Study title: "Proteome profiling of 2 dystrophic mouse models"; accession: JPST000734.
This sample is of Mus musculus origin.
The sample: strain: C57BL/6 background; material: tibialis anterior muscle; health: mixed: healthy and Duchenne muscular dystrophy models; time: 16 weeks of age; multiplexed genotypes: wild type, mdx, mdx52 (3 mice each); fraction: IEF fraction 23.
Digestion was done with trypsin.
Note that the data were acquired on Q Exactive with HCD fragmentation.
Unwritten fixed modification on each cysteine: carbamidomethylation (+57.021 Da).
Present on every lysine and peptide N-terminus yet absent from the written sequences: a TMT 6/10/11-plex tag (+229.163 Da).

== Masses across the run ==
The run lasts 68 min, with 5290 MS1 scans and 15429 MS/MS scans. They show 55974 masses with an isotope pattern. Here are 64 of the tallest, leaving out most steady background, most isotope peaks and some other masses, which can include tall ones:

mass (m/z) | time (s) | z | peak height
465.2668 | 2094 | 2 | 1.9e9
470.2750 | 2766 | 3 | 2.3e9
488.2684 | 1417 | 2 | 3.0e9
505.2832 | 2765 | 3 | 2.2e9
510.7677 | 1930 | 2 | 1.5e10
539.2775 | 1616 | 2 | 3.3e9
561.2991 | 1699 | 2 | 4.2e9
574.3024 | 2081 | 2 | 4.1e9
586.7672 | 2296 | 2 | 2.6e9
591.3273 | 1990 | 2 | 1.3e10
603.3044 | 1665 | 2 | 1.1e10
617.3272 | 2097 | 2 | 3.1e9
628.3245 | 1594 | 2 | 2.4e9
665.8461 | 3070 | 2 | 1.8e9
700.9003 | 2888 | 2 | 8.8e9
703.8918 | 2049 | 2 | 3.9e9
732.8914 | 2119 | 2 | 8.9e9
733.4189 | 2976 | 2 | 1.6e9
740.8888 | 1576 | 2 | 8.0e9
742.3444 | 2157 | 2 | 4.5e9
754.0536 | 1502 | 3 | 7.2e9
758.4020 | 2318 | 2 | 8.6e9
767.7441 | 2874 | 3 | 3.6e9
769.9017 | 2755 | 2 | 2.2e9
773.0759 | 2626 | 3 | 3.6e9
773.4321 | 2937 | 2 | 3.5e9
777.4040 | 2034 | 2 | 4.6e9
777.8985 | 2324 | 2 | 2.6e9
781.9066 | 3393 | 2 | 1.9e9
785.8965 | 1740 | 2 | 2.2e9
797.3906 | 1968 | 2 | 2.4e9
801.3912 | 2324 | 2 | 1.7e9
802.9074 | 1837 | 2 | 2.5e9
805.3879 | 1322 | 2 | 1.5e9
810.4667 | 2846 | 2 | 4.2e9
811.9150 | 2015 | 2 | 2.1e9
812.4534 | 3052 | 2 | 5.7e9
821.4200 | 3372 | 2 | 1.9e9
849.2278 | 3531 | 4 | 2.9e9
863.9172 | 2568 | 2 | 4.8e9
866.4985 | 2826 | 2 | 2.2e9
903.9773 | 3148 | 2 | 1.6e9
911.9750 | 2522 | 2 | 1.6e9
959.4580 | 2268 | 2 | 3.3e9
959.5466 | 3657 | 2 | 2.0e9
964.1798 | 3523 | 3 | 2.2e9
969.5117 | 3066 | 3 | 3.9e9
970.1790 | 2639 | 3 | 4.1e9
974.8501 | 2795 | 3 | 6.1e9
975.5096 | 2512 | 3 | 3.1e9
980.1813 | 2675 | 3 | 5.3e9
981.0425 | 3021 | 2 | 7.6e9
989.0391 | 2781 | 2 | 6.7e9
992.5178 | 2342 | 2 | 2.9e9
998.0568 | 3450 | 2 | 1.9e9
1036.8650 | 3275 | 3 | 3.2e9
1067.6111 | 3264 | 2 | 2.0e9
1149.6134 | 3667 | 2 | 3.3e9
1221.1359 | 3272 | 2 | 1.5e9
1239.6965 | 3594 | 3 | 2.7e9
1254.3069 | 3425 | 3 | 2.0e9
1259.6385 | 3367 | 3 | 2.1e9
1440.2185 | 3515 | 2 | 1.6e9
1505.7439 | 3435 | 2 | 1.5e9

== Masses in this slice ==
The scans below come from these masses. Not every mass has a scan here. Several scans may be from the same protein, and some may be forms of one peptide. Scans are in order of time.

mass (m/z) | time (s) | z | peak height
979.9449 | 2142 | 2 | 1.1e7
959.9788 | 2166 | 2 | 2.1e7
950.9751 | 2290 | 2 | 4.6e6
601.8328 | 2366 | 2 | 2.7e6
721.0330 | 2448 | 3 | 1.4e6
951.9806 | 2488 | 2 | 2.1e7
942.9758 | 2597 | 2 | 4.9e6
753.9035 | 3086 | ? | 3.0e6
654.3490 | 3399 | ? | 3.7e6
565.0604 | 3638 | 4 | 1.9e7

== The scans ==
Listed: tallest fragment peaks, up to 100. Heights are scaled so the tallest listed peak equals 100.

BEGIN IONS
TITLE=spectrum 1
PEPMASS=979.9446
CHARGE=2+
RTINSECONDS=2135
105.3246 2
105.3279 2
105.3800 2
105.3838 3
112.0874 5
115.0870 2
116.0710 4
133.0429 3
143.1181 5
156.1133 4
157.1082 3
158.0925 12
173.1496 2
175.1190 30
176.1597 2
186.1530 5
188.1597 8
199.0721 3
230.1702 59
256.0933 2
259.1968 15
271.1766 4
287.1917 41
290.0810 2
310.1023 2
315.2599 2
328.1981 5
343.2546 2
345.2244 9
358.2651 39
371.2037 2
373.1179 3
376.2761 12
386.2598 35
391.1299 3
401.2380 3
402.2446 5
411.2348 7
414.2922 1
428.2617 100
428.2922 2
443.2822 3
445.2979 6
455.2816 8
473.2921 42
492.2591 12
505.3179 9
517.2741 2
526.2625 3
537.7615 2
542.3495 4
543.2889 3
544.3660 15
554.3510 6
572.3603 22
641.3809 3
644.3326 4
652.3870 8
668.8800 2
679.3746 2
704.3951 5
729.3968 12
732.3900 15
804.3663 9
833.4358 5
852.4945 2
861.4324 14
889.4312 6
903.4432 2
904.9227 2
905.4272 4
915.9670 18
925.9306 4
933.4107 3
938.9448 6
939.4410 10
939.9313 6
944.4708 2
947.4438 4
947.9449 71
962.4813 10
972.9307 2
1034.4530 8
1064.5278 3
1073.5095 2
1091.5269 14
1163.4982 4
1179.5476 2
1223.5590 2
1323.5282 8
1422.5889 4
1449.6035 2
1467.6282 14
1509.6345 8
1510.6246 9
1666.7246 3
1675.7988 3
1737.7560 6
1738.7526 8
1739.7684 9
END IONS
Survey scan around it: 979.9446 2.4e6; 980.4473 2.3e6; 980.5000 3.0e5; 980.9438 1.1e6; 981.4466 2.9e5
First choice: GVSVCETECTDM[Oxidation]GLR
Confidence: confident
From: Mitochondrial amidoxime reducing component 2 (Mtarc2, Q922Q1)
Fragment annotation: [(112.0874, "R-NH3 immonium"), (133.0429, "C(cam) immonium"), (157.1082, "y1-H2O"), (158.0925, "y1-NH3"), (175.1190, "y1"), (230.1702, "whole tag"), (259.1968, "a1"), (271.1766, "y2-NH3"), (287.1917, "b1"), (328.1981, "y3-NH3"), (345.2244, "y3"), (358.2651, "a2"), (373.1179, "int CET-H2O"), (386.2598, "b2"), (391.1299, "int CET"), (428.2617, "y4-CH4SO"), (445.2979, "a3"), (455.2816, "b3-H2O"), (473.2921, "b3"), (492.2591, "y4"), (543.2889, "y5-CH4SO"), (544.3660, "a4"), (554.3510, "b4-H2O"), (572.3603, "b4"), (644.3326, "y6-CH4SO"), (704.3951, "a5"), (732.3900, "b5"), (804.3663, "y7-CH4SO"), (833.4358, "a6"), (861.4324, "b6"), (933.4107, "y8-CH4SO"), (944.4708, "b7-H2O"), (947.9449, "precursor-CH4SO 2+"), (962.4813, "b7"), (1034.4530, "y9-CH4SO"), (1073.5095, "b8-H2O"), (1091.5269, "b8"), (1163.4982, "y10-CH4SO"), (1323.5282, "y11-CH4SO"), (1422.5889, "y12-CH4SO"), (1467.6282, "b11"), (1509.6345, "y13-CH4SO")]

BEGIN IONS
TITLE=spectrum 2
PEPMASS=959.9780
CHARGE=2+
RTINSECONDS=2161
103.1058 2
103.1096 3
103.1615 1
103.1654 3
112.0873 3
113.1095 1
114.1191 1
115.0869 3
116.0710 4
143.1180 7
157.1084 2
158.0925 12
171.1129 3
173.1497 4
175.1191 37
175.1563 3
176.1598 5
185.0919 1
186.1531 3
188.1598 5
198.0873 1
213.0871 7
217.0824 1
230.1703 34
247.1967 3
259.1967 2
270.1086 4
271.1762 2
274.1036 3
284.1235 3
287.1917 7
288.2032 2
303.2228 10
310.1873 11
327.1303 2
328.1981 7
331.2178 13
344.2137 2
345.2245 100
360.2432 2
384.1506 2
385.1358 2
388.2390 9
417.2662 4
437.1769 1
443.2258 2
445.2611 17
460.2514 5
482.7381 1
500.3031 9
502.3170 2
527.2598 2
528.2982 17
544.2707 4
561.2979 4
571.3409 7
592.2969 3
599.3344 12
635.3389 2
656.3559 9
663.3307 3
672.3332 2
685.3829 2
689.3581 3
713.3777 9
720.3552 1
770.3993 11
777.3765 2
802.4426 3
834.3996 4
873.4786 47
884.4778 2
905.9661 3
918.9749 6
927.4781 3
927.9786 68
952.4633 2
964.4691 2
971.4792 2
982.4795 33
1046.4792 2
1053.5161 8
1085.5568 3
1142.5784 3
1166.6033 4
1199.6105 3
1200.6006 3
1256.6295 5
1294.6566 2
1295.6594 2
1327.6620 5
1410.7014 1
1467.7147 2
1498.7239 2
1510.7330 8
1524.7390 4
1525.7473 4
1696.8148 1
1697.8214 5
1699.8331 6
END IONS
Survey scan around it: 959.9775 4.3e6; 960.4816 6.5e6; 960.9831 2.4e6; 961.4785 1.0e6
First choice: TGGM[Oxidation]AGGGPDALQTDGLR
Confidence: confident
From: Synaptopodin-2 (Synpo2, Q91YE8)
Fragment annotation: [(112.0873, "R-NH3 immonium"), (143.1180, "int GL-CO"), (157.1084, "y1-H2O"), (158.0925, "y1-NH3"), (171.1129, "int GL"), (175.1191, "y1"), (185.0919, "int PD-CO"), (213.0871, "int PD"), (217.0824, "int TD"), (230.1703, "whole tag"), (270.1086, "int GPD"), (271.1762, "y2-NH3"), (274.1036, "int TDG"), (284.1235, "int PDA"), (288.2032, "y2"), (303.2228, "a1"), (327.1303, "int GGPD"), (328.1981, "y3-NH3"), (331.2178, "b1"), (345.2245, "y3"), (360.2432, "a2"), (388.2390, "b2"), (417.2662, "a3"), (443.2258, "y4-NH3"), (445.2611, "b3"), (460.2514, "y4"), (528.2982, "b4-CH4SO"), (544.2707, "y5-NH3"), (561.2979, "y5"), (592.2969, "b4"), (599.3344, "b5-CH4SO"), (635.3389, "a5"), (656.3559, "b6-CH4SO"), (663.3307, "b5"), (672.3332, "y6-NH3"), (689.3581, "y6"), (713.3777, "b7-CH4SO"), (720.3552, "b6"), (770.3993, "b8-CH4SO"), (777.3765, "b7"), (802.4426, "y7"), (834.3996, "b8"), (873.4786, "y8"), (927.9786, "precursor-CH4SO 2+"), (971.4792, "y9-NH3"), (982.4795, "b10-CH4SO"), (1046.4792, "b10"), (1053.5161, "b11-CH4SO"), (1085.5568, "y10"), (1142.5784, "y11"), (1166.6033, "b12-CH4SO"), (1199.6105, "y12"), (1256.6295, "y13"), (1294.6566, "b13-CH4SO"), (1295.6594, "b13-CH4SO 13C"), (1327.6620, "y14"), (1410.7014, "y15-CH4SO"), (1467.7147, "y16-CH4SO"), (1510.7330, "b15-CH4SO"), (1524.7390, "y17-CH4SO"), (1525.7473, "y17-CH4SO 13C")]

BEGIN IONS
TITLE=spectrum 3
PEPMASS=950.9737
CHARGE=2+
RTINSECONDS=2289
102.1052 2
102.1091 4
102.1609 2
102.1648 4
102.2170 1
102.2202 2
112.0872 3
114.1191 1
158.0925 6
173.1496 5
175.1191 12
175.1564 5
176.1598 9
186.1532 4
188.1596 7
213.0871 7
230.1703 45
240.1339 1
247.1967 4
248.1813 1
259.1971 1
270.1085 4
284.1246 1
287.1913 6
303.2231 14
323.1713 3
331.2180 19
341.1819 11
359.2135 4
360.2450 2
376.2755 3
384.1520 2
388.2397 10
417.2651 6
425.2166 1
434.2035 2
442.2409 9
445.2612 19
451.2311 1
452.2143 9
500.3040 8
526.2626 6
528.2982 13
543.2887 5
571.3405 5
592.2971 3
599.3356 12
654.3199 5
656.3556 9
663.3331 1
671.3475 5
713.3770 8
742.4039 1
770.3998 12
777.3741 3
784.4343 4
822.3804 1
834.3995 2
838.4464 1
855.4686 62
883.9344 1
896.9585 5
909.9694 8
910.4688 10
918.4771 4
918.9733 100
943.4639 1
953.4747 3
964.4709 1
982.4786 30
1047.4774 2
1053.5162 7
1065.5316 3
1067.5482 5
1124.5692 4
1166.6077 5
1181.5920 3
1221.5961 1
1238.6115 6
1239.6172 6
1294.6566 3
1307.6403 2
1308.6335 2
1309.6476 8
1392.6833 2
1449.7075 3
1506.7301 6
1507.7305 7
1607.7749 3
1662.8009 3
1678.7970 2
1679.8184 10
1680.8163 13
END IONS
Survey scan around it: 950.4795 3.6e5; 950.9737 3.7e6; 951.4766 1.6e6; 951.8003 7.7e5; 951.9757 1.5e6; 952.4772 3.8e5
Relative to scan 2, the neutral mass is about 18.01 Da lighter. Shared peaks include scan 2's b1, b2, b3, b4, b5, b7, b8 and y1. Moved by the same mass: that scan's y4 to 442.2409, y5 to 543.2887, y6 to 671.3475, y7 to 784.4343, y8 to 855.4686.
First choice: TGGM[Oxidation]AGGGPDALQTD[Dehydrated]GLR
Confidence: probable
From: Synaptopodin-2 (Synpo2, Q91YE8)
Fragment annotation: [(112.0872, "R-NH3 immonium"), (158.0925, "y1-NH3"), (175.1191, "y1"), (230.1703, "whole tag"), (270.1085, "int GPD"), (284.1246, "int PDA"), (303.2231, "a1"), (331.2180, "b1"), (360.2450, "a2"), (384.1520, "int QTD[Dehydrated]G"), (388.2397, "b2"), (417.2651, "a3"), (425.2166, "y4-NH3"), (442.2409, "y4"), (445.2612, "b3"), (526.2626, "y5-NH3"), (528.2982, "b4-CH4SO"), (543.2887, "y5"), (592.2971, "b4"), (599.3356, "b5-CH4SO"), (654.3199, "y6-NH3"), (656.3556, "b6-CH4SO"), (663.3331, "b5"), (671.3475, "y6"), (713.3770, "b7-CH4SO"), (770.3998, "b8-CH4SO"), (777.3741, "b7"), (784.4343, "y7"), (834.3995, "b8"), (838.4464, "y8-NH3"), (855.4686, "y8"), (918.9733, "precursor-CH4SO 2+"), (953.4747, "y9-NH3"), (982.4786, "b10-CH4SO"), (1053.5162, "b11-CH4SO"), (1067.5482, "y10"), (1124.5692, "y11"), (1166.6077, "b12-CH4SO"), (1181.5920, "y12"), (1221.5961, "y13-NH3"), (1238.6115, "y13"), (1239.6172, "y13 13C"), (1294.6566, "b13-CH4SO"), (1309.6476, "y14"), (1392.6833, "y15-CH4SO"), (1449.7075, "y16-CH4SO"), (1506.7301, "y17-CH4SO"), (1507.7305, "y17-CH4SO 13C")]

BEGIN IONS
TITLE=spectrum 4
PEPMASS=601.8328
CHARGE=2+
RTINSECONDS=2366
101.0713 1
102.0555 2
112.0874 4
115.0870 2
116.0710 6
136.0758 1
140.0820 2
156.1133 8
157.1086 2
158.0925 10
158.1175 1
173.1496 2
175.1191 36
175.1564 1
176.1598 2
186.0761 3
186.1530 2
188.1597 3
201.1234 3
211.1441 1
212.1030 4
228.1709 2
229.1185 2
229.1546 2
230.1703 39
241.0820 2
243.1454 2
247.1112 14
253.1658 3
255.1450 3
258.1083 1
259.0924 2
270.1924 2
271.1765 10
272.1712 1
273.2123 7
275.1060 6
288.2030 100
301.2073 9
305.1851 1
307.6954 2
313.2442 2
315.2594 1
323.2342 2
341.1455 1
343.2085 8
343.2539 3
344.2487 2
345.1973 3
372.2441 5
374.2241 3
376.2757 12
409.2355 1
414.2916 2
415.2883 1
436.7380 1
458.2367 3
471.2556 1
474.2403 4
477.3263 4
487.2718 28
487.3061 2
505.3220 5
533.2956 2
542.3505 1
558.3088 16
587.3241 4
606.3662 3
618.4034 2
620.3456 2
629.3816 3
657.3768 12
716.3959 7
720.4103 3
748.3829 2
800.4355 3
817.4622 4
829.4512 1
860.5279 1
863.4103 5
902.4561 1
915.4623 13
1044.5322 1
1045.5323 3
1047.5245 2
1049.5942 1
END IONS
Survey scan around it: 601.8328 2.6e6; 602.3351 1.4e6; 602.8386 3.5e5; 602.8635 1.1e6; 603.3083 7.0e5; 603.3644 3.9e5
First choice: AADAVE[Methyl]DLR
Confidence: probable
From: Protein kinase C and casein kinase substrate in neurons protein 2 (Pacsin2, Q9WVE8)
Fragment annotation: [(112.0874, "R-NH3 immonium"), (157.1086, "y1-H2O"), (158.0925, "y1-NH3"), (175.1191, "y1"), (201.1234, "int DL-CO"), (229.1185, "int DL"), (230.1703, "whole tag"), (241.0820, "int E[Methyl]D-H2O"), (258.1083, "int ADA"), (259.0924, "int E[Methyl]D"), (270.1924, "y2-H2O"), (271.1765, "y2-NH3"), (273.2123, "a1"), (288.2030, "y2"), (301.2073, "b1"), (344.2487, "a2"), (372.2441, "b2"), (487.2718, "b3"), (558.3088, "b4"), (629.3816, "a5"), (657.3768, "b5"), (716.3959, "y6"), (800.4355, "b6"), (902.4561, "y8"), (915.4623, "b7")]

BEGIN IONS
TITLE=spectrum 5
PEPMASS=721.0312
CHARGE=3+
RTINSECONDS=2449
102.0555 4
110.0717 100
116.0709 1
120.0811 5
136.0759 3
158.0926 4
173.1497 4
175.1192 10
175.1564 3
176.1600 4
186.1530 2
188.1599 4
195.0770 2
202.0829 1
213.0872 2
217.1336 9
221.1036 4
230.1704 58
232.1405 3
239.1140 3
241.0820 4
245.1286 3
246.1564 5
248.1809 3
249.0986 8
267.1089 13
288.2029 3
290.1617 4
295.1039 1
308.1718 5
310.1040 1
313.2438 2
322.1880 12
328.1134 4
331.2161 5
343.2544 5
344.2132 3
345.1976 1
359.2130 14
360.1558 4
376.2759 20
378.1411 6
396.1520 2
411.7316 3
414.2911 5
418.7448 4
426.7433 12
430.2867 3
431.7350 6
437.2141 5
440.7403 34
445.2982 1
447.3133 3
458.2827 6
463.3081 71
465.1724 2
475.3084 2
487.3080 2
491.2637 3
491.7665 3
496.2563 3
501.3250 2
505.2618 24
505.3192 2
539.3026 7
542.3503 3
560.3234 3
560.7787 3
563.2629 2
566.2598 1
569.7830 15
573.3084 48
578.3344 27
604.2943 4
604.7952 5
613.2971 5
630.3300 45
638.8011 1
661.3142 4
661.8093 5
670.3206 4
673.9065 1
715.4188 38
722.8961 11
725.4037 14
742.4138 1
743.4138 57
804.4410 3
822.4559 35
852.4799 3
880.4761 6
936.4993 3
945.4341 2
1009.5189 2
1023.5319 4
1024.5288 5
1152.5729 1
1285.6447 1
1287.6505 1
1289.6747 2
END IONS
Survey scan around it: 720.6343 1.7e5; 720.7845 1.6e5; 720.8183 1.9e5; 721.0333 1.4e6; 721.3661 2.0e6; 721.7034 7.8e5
First choice: EVN[Deamidated]GIHEESNPFDSK
Confidence: confident
From: LIM domain only 7 (Lmo7, A0AAQ4VMW3)
Fragment annotation: [(102.0555, "E immonium"), (110.0717, "H immonium"), (120.0811, "F immonium"), (202.0829, "int SN"), (217.1336, "int PF-CO"), (230.1704, "whole tag"), (239.1140, "int HE-CO"), (245.1286, "int PF"), (249.0986, "int HE-H2O"), (267.1089, "int HE"), (308.1718, "int GIH"), (331.2161, "a1"), (359.2130, "b1"), (360.1558, "int PFD"), (376.2759, "y1"), (378.1411, "int HEE-H2O"), (396.1520, "int HEE"), (411.7316, "y5 2+"), (430.2867, "a2"), (431.7350, "b6-H2O 2+"), (437.2141, "int GIHE"), (440.7403, "b6 2+"), (445.2982, "y2-H2O"), (458.2827, "b2"), (463.3081, "y2"), (496.2563, "b7-H2O 2+"), (505.2618, "b7 2+"), (560.3234, "y3-H2O"), (560.7787, "b8-H2O 2+"), (569.7830, "b8 2+"), (573.3084, "b3"), (578.3344, "y3"), (604.2943, "b9-H2O 2+"), (604.7952, "b9-H2O 2+ 13C"), (613.2971, "b9 2+"), (630.3300, "b4"), (661.3142, "b10-H2O 2+"), (661.8093, "b10-NH3 2+"), (670.3206, "b10 2+"), (715.4188, "a5"), (725.4037, "y4"), (743.4138, "b5"), (804.4410, "y5-H2O"), (822.4559, "y5"), (852.4799, "a6"), (880.4761, "b6"), (936.4993, "y6"), (1009.5189, "b7"), (1023.5319, "y7"), (1024.5288, "y7 13C"), (1152.5729, "y8")]

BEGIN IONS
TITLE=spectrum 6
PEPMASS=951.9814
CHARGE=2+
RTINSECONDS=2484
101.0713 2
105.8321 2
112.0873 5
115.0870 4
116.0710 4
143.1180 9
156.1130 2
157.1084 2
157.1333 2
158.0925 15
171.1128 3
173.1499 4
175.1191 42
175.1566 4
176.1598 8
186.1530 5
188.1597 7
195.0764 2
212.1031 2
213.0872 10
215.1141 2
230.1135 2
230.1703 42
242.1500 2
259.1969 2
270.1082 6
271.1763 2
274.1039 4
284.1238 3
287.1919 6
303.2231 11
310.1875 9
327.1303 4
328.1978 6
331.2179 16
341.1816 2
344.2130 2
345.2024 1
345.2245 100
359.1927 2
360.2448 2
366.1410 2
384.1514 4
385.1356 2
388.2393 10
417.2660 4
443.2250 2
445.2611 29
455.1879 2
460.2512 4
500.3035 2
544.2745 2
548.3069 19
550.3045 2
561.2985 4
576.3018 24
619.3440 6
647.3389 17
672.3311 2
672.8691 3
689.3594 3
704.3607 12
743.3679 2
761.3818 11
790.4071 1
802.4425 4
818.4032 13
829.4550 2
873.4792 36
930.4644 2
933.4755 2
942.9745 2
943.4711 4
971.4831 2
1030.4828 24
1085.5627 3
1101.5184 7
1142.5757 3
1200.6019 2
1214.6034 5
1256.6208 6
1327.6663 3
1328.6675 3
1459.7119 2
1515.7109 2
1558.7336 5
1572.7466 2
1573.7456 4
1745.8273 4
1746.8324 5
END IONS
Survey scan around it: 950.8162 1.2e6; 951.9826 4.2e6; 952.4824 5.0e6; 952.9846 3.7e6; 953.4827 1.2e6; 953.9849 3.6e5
Compared with scan 2, the neutral mass is about 15.99 Da lighter. Recurring here: scan 2's y5, y6, y7, y8, y10, y11, y13 and y14. Moved by the same mass: scan 2's b4 to 576.3018, b5 to 647.3389, b6 to 704.3607, b7 to 761.3818, b8 to 818.4032.
First choice: TGGMAGGGPDALQTDGLR
Confidence: confident
From: Synaptopodin-2 (Synpo2, Q91YE8)
Fragment annotation: [(101.0713, "Q immonium"), (112.0873, "R-NH3 immonium"), (143.1180, "int GL-CO"), (157.1084, "y1-H2O"), (158.0925, "y1-NH3"), (171.1128, "int GL"), (175.1191, "y1"), (212.1031, "int GGP"), (213.0872, "int PD"), (230.1135, "int QT"), (230.1703, "whole tag"), (242.1500, "int LQ"), (270.1082, "int GPD"), (271.1763, "y2-NH3"), (274.1039, "int TDG"), (284.1238, "int PDA"), (303.2231, "a1"), (327.1303, "int GGPD"), (328.1978, "y3-NH3"), (331.2179, "b1"), (345.2245, "y3"), (360.2448, "a2"), (388.2393, "b2"), (417.2660, "a3"), (443.2250, "y4-NH3"), (445.2611, "b3"), (460.2512, "y4"), (544.2745, "y5-NH3"), (548.3069, "a4"), (561.2985, "y5"), (576.3018, "b4"), (619.3440, "a5"), (647.3389, "b5"), (672.3311, "y6-NH3"), (689.3594, "y6"), (704.3607, "b6"), (743.3679, "b7-H2O"), (761.3818, "b7"), (790.4071, "a8"), (802.4425, "y7"), (818.4032, "b8"), (873.4792, "y8"), (942.9745, "precursor-H2O 2+"), (943.4711, "precursor-NH3 2+"), (971.4831, "y9-NH3"), (1030.4828, "b10"), (1085.5627, "y10"), (1101.5184, "b11"), (1142.5757, "y11"), (1214.6034, "b12"), (1256.6208, "y13"), (1327.6663, "y14"), (1328.6675, "y14 13C"), (1515.7109, "y16"), (1558.7336, "b15"), (1572.7466, "y17"), (1573.7456, "y17 13C")]

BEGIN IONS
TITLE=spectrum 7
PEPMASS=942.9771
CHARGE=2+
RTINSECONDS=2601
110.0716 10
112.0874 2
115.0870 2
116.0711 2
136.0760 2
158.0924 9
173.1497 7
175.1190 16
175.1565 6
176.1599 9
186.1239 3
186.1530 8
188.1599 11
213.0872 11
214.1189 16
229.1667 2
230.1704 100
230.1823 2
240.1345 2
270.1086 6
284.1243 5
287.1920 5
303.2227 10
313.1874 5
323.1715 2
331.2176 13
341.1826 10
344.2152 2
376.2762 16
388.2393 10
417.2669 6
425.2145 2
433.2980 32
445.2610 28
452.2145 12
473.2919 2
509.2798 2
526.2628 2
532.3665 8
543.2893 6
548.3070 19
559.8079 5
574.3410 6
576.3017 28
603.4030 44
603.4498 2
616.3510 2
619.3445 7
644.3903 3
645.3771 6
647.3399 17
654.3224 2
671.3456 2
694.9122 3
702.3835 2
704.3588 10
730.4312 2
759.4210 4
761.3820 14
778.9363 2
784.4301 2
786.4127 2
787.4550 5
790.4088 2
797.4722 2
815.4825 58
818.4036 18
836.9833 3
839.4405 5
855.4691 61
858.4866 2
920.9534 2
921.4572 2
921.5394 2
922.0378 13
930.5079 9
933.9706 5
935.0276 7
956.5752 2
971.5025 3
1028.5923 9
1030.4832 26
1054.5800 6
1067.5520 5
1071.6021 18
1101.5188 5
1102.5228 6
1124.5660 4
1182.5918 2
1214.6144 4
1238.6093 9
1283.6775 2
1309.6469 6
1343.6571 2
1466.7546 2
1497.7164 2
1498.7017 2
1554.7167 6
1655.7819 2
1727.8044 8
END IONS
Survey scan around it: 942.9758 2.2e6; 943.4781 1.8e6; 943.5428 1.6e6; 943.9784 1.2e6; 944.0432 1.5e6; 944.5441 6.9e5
Compared with scan 3, the neutral mass is about 15.99 Da lighter. Recurring here: scan 3's y5, y6, y7, y8, y10, y11, y13 and y14. Moved by the same mass: that scan's b4 to 576.3017, b5 to 647.3399, b7 to 761.3820, b8 to 818.4036.
First choice: TGGMAGGGPDALQTD[Dehydrated]GLR
Confidence: probable
From: Synaptopodin-2 (Synpo2, Q91YE8)
Fragment annotation: [(112.0874, "R-NH3 immonium"), (158.0924, "y1-NH3"), (175.1190, "y1"), (230.1704, "whole tag"), (270.1086, "int GPD"), (284.1243, "int PDA"), (303.2227, "a1"), (313.1874, "int ALQ"), (331.2176, "b1"), (388.2393, "b2"), (417.2669, "a3"), (425.2145, "y4-NH3"), (445.2610, "b3"), (526.2628, "y5-NH3"), (543.2893, "y5"), (548.3070, "a4"), (576.3017, "b4"), (619.3445, "a5"), (647.3399, "b5"), (654.3224, "y6-NH3"), (671.3456, "y6"), (704.3588, "b6"), (761.3820, "b7"), (784.4301, "y7"), (790.4088, "a8"), (818.4036, "b8"), (855.4691, "y8"), (933.9706, "precursor-H2O 2+"), (1030.4832, "b10"), (1067.5520, "y10"), (1101.5188, "b11"), (1102.5228, "b11 13C"), (1124.5660, "y11"), (1214.6144, "b12"), (1238.6093, "y13"), (1309.6469, "y14"), (1497.7164, "y16")]

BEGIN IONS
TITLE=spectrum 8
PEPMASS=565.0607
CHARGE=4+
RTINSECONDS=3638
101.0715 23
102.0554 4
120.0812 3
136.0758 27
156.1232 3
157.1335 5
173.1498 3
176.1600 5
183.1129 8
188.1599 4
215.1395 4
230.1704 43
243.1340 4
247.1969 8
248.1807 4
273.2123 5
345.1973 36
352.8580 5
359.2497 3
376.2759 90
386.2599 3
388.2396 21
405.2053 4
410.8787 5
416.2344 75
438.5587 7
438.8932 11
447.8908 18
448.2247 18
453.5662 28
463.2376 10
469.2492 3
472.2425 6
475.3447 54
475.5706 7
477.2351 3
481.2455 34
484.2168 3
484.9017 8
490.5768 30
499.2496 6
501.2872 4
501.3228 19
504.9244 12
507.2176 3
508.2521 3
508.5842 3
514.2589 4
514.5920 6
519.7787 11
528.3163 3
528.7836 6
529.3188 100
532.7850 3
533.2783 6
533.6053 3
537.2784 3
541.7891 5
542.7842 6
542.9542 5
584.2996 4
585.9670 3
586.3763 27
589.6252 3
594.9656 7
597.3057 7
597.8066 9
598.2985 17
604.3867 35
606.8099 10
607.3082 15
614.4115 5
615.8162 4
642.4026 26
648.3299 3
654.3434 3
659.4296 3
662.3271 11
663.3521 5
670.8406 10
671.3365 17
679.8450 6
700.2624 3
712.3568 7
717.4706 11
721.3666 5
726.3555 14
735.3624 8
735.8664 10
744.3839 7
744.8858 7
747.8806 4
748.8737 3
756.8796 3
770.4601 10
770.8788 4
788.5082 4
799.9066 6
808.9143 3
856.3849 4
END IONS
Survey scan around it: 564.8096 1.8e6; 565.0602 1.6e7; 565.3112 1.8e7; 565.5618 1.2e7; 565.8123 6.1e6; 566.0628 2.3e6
First choice: DALLQYLEQQALEVK and a calcium ion in place of two protons (+37.947 Da), position not fixed by the fragments
Confidence: probable
From: Tropomodulin-4 (Tmod4, Q9JLH8)
Fragment annotation: [(101.0715, "Q immonium"), (102.0554, "E immonium"), (136.0758, "Y immonium"), (215.1395, "int LE-CO"), (230.1704, "whole tag"), (243.1340, "int LE"), (345.1973, "b1"), (359.2497, "y1-NH3"), (376.2759, "y1"), (388.2396, "a2"), (416.2344, "b2"), (475.3447, "y2"), (501.3228, "a3"), (529.3188, "b3"), (586.3763, "y3-H2O"), (597.3057, "y8-H2O 2+"), (597.8066, "y8-H2O 2+ 13C"), (604.3867, "y3"), (614.4115, "a4"), (642.4026, "b4"), (654.3434, "y9-NH3 2+"), (717.4706, "y4"), (735.8664, "y10-NH3 2+"), (744.3839, "y10 2+"), (744.8858, "y10 2+ 13C"), (770.4601, "b5"), (788.5082, "y5"), (799.9066, "y11-NH3 2+")]

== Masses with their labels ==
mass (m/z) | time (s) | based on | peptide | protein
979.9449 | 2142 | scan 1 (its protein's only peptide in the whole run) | GVSVCETECTDM[Oxidation]GLR | Mtarc2 (rests on one peptide)
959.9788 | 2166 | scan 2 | TGGM[Oxidation]AGGGPDALQTDGLR | Synpo2
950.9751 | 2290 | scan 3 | TGGM[Oxidation]AGGGPDALQTD[Dehydrated]GLR | Synpo2
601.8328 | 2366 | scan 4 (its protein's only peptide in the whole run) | AADAVE[Methyl]DLR | Pacsin2 (rests on one peptide)
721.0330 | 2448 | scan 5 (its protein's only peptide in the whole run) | EVN[Deamidated]GIHEESNPFDSK | Lmo7 (rests on one peptide)
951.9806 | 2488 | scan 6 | TGGMAGGGPDALQTDGLR | Synpo2
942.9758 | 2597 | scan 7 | TGGMAGGGPDALQTD[Dehydrated]GLR | Synpo2
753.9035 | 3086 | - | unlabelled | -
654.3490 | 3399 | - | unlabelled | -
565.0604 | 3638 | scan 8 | DALLQYLEQQALEVK + a calcium ion in place of two protons (+37.947 Da) (site open) | Tmod4